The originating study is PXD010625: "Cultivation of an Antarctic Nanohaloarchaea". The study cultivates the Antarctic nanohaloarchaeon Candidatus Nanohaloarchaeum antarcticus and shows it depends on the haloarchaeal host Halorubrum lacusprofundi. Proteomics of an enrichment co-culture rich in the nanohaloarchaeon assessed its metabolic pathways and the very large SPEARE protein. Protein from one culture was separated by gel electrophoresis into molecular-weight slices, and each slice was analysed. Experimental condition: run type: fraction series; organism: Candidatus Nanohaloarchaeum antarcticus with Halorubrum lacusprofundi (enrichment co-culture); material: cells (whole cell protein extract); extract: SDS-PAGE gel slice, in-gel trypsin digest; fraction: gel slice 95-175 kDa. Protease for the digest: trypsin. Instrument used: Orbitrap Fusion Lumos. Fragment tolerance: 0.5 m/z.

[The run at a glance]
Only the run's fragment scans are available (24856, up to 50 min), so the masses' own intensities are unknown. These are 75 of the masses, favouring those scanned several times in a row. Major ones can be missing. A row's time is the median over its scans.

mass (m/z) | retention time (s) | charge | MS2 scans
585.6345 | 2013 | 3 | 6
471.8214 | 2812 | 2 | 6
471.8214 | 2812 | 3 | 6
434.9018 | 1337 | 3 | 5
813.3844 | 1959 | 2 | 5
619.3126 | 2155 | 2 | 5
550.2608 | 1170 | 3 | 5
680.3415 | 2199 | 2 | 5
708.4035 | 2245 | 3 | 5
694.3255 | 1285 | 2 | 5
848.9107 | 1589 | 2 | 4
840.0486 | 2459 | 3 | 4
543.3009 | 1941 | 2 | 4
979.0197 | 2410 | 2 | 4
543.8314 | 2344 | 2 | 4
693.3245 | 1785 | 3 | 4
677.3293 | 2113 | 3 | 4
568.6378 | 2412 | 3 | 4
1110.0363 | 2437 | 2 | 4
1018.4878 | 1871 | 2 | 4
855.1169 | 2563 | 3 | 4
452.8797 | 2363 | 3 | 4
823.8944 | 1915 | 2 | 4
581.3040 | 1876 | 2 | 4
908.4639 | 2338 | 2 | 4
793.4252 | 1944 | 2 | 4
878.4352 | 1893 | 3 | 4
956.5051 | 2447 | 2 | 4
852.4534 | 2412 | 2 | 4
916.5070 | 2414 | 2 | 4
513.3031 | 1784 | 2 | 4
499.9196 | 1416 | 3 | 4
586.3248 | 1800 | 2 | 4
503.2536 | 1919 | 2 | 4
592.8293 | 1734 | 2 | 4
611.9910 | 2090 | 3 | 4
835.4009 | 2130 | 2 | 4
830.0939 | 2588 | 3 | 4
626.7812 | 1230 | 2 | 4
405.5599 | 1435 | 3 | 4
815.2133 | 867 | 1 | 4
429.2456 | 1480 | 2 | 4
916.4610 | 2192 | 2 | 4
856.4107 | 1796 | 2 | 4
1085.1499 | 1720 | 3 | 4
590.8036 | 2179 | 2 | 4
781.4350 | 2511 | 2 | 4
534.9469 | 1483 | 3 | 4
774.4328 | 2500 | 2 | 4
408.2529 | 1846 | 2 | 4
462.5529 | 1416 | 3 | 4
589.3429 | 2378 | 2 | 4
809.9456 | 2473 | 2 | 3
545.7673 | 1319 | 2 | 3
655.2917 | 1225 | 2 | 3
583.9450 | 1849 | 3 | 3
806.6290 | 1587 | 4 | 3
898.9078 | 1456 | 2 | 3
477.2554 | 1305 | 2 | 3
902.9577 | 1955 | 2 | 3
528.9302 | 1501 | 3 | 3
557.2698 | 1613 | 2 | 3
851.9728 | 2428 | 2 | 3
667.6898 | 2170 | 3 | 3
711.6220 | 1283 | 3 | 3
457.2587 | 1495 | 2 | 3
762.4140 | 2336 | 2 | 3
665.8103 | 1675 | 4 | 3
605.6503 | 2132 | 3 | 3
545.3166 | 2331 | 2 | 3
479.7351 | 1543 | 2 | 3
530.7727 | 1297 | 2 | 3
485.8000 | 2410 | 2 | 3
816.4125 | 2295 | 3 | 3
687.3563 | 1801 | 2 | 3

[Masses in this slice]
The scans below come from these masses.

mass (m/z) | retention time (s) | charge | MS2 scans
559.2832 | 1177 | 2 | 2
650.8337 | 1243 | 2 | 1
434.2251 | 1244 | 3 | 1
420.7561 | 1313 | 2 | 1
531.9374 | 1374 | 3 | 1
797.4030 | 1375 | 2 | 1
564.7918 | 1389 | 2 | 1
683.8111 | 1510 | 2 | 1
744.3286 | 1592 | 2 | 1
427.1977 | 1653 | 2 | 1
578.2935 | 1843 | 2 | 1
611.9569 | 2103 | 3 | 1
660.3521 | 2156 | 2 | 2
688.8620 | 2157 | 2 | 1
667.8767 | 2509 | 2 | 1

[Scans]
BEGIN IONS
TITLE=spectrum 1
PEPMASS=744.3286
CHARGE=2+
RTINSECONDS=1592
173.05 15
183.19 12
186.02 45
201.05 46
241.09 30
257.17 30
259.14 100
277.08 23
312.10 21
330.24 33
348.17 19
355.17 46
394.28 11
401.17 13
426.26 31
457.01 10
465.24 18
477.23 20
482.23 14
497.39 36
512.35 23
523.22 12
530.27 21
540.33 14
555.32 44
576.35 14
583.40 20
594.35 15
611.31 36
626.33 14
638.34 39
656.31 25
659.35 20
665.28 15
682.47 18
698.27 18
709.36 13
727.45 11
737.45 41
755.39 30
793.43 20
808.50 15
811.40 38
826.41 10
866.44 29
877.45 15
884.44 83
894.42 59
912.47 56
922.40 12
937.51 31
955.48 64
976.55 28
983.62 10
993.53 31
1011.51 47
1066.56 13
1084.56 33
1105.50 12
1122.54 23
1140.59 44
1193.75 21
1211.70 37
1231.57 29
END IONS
Ranking:
- ANAPGAEAETVEAEE 99%
Fragment assignments: {"259.14": "y2-H2O", "894.42": "b10-H2O", "912.47": "b10", "1011.51": "b11", "186.02": "b2", "1140.59": "b12", "811.40": "b9", "1211.70": "b13", "611.31": "b7", "993.53": "b11-H2O", "257.17": "b3", "1231.57": "y12", "277.08": "y2", "1122.54": "b12-H2O", "477.23": "y4", "659.35": "y6-H2O", "793.43": "b9-H2O", "348.17": "y3", "465.24": "b6-NH3", "682.47": "b8", "594.35": "b7-NH3", "665.28": "b8-NH3", "877.45": "y8", "576.35": "y5", "482.23": "b6", "394.28": "b5-NH3"}

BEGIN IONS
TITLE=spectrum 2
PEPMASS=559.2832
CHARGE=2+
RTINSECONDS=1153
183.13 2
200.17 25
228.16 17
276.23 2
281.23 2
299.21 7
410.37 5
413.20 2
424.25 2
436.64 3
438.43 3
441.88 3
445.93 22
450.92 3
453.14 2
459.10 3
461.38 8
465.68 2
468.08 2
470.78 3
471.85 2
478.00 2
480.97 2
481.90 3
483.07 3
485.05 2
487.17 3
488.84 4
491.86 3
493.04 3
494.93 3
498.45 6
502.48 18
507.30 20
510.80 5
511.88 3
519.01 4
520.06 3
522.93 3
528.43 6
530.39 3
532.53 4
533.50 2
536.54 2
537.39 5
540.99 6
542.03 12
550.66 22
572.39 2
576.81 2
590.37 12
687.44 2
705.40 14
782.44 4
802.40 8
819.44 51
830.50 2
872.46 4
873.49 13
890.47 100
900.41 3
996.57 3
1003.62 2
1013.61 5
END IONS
Ranking:
- NLANDEGKTR 99%
Fragment assignments: {"890.47": "y8", "819.44": "y7", "200.17": "a2", "445.93": "y8²⁺", "550.66": "precursor-H2O²⁺", "502.48": "y9²⁺", "228.16": "b2", "705.40": "y6", "873.49": "y8-NH3", "590.37": "y5", "461.38": "y4", "802.40": "y7-NH3", "299.21": "b3", "528.43": "b5", "872.46": "y8-H2O", "276.23": "y2", "687.44": "y6-H2O", "413.20": "b4", "1003.62": "y9", "281.23": "b3-H2O", "572.39": "y5-H2O"}

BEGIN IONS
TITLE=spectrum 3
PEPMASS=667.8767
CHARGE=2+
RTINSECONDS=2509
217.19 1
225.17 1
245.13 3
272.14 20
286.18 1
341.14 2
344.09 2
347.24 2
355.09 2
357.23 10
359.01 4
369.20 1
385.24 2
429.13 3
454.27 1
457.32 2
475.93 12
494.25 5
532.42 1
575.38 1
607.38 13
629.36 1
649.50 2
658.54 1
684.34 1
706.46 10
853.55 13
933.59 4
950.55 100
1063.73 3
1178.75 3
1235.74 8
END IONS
Ranking:
- VGDLPFVLFTAR 99%
Fragment assignments: {"950.55": "y8", "272.14": "b3", "853.55": "y7", "607.38": "y5", "475.93": "y8²⁺", "357.23": "a4", "706.46": "y6", "1235.74": "y11", "494.25": "y4", "933.59": "y8-NH3", "1063.73": "y9", "1178.75": "y10", "385.24": "b4", "347.24": "y3", "629.36": "b6"}

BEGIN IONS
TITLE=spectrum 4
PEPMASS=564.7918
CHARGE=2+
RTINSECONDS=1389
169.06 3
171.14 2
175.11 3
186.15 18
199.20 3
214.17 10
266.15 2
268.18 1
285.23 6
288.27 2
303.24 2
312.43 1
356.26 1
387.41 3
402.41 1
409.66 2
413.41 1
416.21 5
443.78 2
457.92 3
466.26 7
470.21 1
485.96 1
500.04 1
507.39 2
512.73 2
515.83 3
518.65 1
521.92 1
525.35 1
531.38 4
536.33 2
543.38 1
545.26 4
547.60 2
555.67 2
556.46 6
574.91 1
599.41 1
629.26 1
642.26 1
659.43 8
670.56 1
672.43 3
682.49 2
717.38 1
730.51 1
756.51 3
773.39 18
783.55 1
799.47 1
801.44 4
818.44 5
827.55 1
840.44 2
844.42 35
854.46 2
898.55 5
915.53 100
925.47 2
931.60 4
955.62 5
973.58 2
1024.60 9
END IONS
Ranking:
- NVAANNELGAR 99%
Fragment assignments: {"915.53": "y9", "844.42": "y8", "186.15": "a2", "773.39": "y7", "214.17": "b2", "659.43": "y6", "898.55": "y9-NH3", "416.21": "y4", "545.26": "y5", "175.11": "y1", "756.51": "y7-NH3", "387.41": "y7²⁺", "303.24": "y3"}

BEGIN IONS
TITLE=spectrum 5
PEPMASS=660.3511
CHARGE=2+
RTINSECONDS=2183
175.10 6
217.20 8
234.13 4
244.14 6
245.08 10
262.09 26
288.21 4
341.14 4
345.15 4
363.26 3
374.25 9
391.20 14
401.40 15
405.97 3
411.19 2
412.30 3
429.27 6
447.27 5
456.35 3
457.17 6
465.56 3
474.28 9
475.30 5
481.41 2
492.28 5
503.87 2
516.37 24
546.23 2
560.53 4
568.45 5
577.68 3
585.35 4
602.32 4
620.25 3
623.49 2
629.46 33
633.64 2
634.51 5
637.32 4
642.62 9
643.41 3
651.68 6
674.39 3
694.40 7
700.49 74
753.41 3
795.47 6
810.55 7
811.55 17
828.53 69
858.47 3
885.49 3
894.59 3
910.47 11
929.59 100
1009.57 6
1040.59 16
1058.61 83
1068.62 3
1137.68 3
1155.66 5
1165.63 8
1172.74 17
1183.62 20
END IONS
Ranking:
- FNETQALDLLR 99%
Fragment assignments: {"929.59": "y8", "1058.61": "y9", "700.49": "y6", "828.53": "y7", "629.46": "y5", "262.09": "b2", "516.37": "y4", "811.55": "y7-NH3", "1172.74": "y10", "1040.59": "y9-H2O", "401.40": "y3", "391.20": "b3", "245.08": "b2-NH3", "474.28": "b4-H2O", "374.25": "b3-NH3", "810.55": "y7-H2O", "175.10": "y1", "244.14": "b2-H2O", "1155.66": "y10-NH3", "492.28": "b4", "234.13": "a2", "288.21": "y2", "602.32": "b5-H2O", "674.39": "b6-NH3", "620.25": "b5", "363.26": "a3"}

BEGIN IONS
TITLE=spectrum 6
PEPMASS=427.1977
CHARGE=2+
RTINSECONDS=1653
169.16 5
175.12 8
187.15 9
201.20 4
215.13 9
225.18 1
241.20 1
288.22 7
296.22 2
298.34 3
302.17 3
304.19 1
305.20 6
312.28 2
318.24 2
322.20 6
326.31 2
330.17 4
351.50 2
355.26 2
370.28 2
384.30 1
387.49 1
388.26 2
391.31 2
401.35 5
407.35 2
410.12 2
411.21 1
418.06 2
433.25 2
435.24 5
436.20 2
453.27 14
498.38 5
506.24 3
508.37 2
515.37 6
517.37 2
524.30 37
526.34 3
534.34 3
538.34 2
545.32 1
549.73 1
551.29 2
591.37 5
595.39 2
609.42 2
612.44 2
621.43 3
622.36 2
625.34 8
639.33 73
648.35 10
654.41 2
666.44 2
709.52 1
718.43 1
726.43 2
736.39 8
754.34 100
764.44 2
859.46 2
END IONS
Ranking:
- VDDAMFR 99%
Fragment assignments: {"754.34": "y6", "639.33": "y5", "524.30": "y4", "453.27": "y3", "215.13": "b2", "187.15": "a2", "175.12": "y1", "736.39": "y6-H2O", "322.20": "y2", "305.20": "y2-NH3", "435.24": "y3-H2O", "330.17": "b3", "302.17": "a3", "506.24": "y4-H2O"}

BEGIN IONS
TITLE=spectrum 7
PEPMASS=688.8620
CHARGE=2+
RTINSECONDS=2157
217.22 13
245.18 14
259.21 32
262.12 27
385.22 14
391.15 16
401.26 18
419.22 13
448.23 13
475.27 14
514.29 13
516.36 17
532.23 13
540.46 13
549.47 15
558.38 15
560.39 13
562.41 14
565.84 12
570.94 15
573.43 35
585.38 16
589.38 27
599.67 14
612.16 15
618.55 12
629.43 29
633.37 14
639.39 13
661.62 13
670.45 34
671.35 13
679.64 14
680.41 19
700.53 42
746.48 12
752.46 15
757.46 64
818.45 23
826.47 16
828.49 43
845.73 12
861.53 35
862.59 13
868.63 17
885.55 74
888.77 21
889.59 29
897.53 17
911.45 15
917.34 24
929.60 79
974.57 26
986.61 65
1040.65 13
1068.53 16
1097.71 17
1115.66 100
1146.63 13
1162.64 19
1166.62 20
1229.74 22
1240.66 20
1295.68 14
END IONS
Compared with scan 5, this peptide measures about 57.02 Da heavier. The peaks in common include scan 5's b2, y3, y4, y5, y6, y7 and y8. Moved by the same mass: scan 5's b3 to 448.23, y9 to 1115.66, y10 to 1229.74.
Ranking:
- FNE[Carbamidomethyl]TQALDLLR 70%
- another sequence or form 30%
Fragment assignments: {"1115.66": "y9", "929.60": "y8", "828.49": "y7", "700.53": "y6", "861.53": "b7", "629.43": "y5", "262.12": "b2", "1229.74": "y10", "401.26": "y3", "516.36": "y4", "558.38": "y9²⁺", "245.18": "b2-NH3", "532.23": "b4-NH3", "448.23": "b3", "862.59": "b7 13C"}

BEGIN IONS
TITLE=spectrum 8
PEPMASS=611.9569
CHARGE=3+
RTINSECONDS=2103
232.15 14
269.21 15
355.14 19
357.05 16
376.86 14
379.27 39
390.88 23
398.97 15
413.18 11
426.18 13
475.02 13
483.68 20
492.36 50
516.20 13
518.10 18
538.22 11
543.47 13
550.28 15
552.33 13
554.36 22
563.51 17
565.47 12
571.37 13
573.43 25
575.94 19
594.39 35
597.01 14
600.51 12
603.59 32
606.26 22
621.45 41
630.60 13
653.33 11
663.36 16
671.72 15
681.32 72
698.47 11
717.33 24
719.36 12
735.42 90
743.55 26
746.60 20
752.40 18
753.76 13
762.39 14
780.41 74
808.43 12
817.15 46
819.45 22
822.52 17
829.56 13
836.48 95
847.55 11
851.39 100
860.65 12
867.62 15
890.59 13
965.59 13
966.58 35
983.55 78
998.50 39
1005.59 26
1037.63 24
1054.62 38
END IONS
Ranking:
- MHGPEEVAFTNELFGR 99%
Fragment assignments: {"851.39": "b8", "836.48": "y7", "735.42": "y6", "983.55": "y8", "780.41": "b7", "681.32": "b6", "492.36": "y4", "621.45": "y5", "998.50": "b9", "379.27": "y3", "1054.62": "y9", "390.88": "b7²⁺", "606.26": "precursor-H2O³⁺", "819.45": "y7-NH3", "752.40": "a7", "269.21": "b2", "550.28": "b10²⁺", "232.15": "y2", "762.39": "b7-H2O", "426.18": "b8²⁺", "552.33": "b5", "719.36": "b13-H2O²⁺", "653.33": "a6"}

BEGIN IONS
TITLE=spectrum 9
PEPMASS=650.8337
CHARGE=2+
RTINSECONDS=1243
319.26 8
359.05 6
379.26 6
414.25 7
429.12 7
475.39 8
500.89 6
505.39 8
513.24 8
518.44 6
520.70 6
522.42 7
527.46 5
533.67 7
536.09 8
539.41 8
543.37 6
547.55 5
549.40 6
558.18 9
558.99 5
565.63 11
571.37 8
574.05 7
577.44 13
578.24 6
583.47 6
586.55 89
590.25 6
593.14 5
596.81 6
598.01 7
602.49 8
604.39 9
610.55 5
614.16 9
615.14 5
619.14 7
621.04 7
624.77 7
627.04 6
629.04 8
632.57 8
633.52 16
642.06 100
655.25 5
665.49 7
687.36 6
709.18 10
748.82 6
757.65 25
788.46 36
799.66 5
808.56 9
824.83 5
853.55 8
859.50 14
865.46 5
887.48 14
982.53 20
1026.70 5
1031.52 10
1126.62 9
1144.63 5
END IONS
Ranking:
- EQRVPTAAEGSR 99%
Fragment assignments: {"642.06": "precursor-H2O²⁺", "586.55": "y11²⁺", "788.46": "y8", "982.53": "b9", "887.48": "y9", "577.44": "y11-H2O²⁺", "1126.62": "b11", "319.26": "y3", "513.24": "b4", "853.55": "b8", "522.42": "y10²⁺", "414.25": "b3", "590.25": "y6"}

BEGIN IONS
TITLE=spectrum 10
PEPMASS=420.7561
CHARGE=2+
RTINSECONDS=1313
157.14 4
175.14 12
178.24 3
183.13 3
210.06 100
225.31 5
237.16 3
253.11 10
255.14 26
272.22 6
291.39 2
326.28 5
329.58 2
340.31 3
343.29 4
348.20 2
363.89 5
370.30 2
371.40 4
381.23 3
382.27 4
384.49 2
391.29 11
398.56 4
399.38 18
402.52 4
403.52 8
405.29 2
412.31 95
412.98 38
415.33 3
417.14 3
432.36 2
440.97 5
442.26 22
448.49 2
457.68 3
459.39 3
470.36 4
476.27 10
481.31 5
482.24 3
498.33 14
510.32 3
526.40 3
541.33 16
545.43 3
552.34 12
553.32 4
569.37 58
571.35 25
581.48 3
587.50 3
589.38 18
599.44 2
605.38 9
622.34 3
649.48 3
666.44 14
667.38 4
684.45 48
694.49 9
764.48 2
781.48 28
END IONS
Ranking:
- RIEVAPR 99%
Fragment assignments: {"569.37": "b5", "684.45": "y6", "255.14": "y2-NH3", "571.35": "y5", "442.26": "y4", "399.38": "b3", "541.33": "a5", "666.44": "b6", "498.33": "b4", "175.14": "y1", "552.34": "b5-NH3", "253.11": "b2-NH3", "272.22": "y2", "481.31": "b4-NH3", "326.28": "y3-NH3", "470.36": "a4", "343.29": "y3", "157.14": "y1-H2O", "382.27": "b3-NH3", "649.48": "b6-NH3", "381.23": "b3-H2O"}

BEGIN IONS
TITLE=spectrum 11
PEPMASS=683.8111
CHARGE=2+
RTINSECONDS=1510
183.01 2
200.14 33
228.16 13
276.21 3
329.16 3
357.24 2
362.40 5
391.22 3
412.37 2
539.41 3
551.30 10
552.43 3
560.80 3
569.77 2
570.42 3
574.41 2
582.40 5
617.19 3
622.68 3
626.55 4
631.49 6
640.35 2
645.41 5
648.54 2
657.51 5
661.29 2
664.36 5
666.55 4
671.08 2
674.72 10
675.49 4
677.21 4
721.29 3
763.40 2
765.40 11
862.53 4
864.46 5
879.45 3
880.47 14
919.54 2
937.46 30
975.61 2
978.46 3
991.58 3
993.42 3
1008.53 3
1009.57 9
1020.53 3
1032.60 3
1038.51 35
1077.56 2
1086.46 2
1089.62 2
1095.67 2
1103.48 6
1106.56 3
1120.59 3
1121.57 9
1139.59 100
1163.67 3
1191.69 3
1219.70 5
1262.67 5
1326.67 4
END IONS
Ranking:
- NITTGDTLC[Carbamidomethyl]DEK 99%
Fragment assignments: {"1139.59": "y10", "1038.51": "y9", "200.14": "a2", "937.46": "y8", "880.47": "y7", "228.16": "b2", "765.40": "y6", "674.72": "precursor-H2O²⁺", "551.30": "y4", "1121.57": "y10-H2O", "664.36": "y5", "552.43": "y4 13C", "329.16": "b3", "276.21": "y2", "570.42": "y10²⁺", "391.22": "y3", "1020.53": "y9-H2O", "412.37": "b4-H2O"}

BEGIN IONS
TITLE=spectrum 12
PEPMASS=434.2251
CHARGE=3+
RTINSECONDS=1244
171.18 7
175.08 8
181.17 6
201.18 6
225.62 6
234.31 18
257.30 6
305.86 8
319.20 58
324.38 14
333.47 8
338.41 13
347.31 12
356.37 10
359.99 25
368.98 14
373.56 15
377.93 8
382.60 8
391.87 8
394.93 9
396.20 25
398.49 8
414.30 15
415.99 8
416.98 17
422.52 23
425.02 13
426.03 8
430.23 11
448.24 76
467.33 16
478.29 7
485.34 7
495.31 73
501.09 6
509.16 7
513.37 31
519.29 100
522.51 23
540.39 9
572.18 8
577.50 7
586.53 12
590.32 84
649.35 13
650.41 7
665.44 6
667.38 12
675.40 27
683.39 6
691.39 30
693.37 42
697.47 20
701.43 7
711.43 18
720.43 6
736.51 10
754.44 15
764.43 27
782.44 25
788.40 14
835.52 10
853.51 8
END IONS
The same neutral mass as scan 9, at another charge and at about the same time. The peaks in common include that scan's b3, b4, b8, y3, y6, y8, y10²⁺ and y11²⁺.
Ranking:
- EQRVPTAAEGSR 99%
Fragment assignments: {"519.29": "y5", "590.32": "y6", "448.24": "y4", "495.31": "b4-H2O", "319.20": "y3", "693.37": "b6-H2O", "513.37": "b4", "691.39": "y7", "764.43": "b7-H2O", "396.20": "b3-H2O", "782.44": "b7", "522.51": "y10²⁺", "711.43": "b6", "414.30": "b3", "788.40": "y8", "347.31": "b6-H2O²⁺", "586.53": "y11²⁺", "430.23": "y4-H2O", "356.37": "b6²⁺", "835.52": "b8-H2O", "394.93": "y8²⁺", "853.51": "b8", "305.86": "b5²⁺", "391.87": "b7²⁺", "175.08": "y1", "577.50": "y11-H2O²⁺", "485.34": "a4", "257.30": "b4²⁺"}

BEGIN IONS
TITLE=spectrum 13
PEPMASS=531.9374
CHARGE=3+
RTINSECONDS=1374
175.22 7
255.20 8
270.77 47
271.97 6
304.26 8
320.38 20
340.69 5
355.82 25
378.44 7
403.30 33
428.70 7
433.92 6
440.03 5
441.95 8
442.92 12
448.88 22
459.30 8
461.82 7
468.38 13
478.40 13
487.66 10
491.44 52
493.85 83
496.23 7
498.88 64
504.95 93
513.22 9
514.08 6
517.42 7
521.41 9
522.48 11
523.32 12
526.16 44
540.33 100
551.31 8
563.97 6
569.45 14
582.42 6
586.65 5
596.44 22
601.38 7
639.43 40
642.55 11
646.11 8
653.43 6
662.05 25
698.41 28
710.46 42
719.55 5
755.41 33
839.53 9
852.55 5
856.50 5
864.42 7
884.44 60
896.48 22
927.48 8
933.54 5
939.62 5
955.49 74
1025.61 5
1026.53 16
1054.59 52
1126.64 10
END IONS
Ranking:
- DRPVTEGEAVHVER 99%
Fragment assignments: {"540.33": "y4", "493.85": "y13³⁺", "955.49": "b9", "884.44": "b8", "1054.59": "b10", "270.77": "y4²⁺", "526.16": "precursor-H2O³⁺", "710.46": "y6", "639.43": "y5", "403.30": "y3", "755.41": "b7", "698.41": "b6", "355.82": "y6²⁺", "662.05": "y12²⁺", "448.88": "y8²⁺", "896.48": "y8", "596.44": "b11²⁺", "320.38": "y5²⁺", "569.45": "b5", "468.38": "b4", "478.40": "b9²⁺", "442.92": "b8²⁺", "523.32": "y4-NH3", "1126.64": "y10", "513.22": "y9²⁺", "839.53": "y7", "304.26": "y2", "441.95": "y12³⁺", "255.20": "b2-NH3", "551.31": "b5-H2O", "646.11": "b12²⁺", "175.22": "y1", "378.44": "b7²⁺", "563.97": "y10²⁺", "433.92": "b8-H2O²⁺", "1025.61": "y9"}

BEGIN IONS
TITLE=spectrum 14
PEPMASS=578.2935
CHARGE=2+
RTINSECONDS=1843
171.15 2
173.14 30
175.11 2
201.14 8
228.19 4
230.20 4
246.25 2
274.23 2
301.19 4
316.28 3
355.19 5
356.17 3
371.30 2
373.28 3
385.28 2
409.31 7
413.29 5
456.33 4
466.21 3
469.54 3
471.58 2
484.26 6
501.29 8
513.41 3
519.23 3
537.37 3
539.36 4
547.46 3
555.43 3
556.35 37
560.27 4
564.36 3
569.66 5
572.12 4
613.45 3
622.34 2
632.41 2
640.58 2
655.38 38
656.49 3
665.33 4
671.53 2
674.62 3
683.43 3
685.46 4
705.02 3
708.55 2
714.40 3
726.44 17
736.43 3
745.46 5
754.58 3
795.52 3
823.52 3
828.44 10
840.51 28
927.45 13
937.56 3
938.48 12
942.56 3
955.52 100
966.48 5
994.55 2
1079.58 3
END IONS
Ranking:
- SIDNAVFYAR 99%
Fragment assignments: {"955.52": "y8", "655.38": "y5", "556.35": "y4", "173.14": "a2", "840.51": "y7", "726.44": "y6", "938.48": "y8-NH3", "501.29": "b5", "201.14": "b2", "409.31": "y3", "484.26": "b5-NH3", "413.29": "b4-NH3", "228.19": "y2-H2O", "539.36": "y4-NH3", "316.28": "b3", "937.56": "y8-H2O", "656.49": "y5 13C", "823.52": "y7-NH3", "246.25": "y2", "175.11": "y1"}

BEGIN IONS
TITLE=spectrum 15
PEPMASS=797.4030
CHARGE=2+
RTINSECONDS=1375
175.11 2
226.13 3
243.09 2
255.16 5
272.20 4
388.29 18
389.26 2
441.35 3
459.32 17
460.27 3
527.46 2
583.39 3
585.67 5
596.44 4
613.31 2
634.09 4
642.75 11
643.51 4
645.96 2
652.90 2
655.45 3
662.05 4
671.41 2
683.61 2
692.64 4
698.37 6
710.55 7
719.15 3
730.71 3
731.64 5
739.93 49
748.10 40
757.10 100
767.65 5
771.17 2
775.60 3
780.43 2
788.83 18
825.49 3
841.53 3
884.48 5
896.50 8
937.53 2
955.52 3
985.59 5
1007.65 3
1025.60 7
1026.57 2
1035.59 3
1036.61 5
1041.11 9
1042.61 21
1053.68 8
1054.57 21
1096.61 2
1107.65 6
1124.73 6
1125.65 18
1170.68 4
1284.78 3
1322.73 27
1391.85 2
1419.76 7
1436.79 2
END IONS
Same neutral mass as scan 13, in a different charge state and at about the same time. The peaks in common include that scan's b6, b8, b9, b10, y1, y8, y9 and y12²⁺.
Ranking:
- DRPVTEGEAVHVER 99%
Fragment assignments: {"739.93": "y13²⁺", "1322.73": "y12", "1054.57": "b10", "896.50": "y8", "1419.76": "b13", "1025.60": "y9", "698.37": "b6", "884.48": "b8", "1036.61": "b10-H2O", "255.16": "b2-NH3", "662.05": "y12²⁺", "272.20": "b2", "955.52": "b9", "1007.65": "y9-H2O", "937.53": "b9-H2O", "1391.85": "a13", "175.11": "y1"}

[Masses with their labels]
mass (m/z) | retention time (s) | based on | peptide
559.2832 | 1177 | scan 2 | NLANDEGKTR
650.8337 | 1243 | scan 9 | EQRVPTAAEGSR
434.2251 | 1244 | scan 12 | EQRVPTAAEGSR
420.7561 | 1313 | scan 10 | RIEVAPR
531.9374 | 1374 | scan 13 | DRPVTEGEAVHVER
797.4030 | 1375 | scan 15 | DRPVTEGEAVHVER
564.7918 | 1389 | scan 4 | NVAANNELGAR
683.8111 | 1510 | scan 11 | NITTGDTLC[Carbamidomethyl]DEK
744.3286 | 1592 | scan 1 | ANAPGAEAETVEAEE
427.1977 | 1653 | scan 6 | VDDAMFR
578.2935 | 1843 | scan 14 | SIDNAVFYAR
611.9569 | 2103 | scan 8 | MHGPEEVAFTNELFGR
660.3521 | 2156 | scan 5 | FNETQALDLLR
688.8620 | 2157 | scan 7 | FNE[Carbamidomethyl]TQALDLLR (uncertain)
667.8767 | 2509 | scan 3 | VGDLPFVLFTAR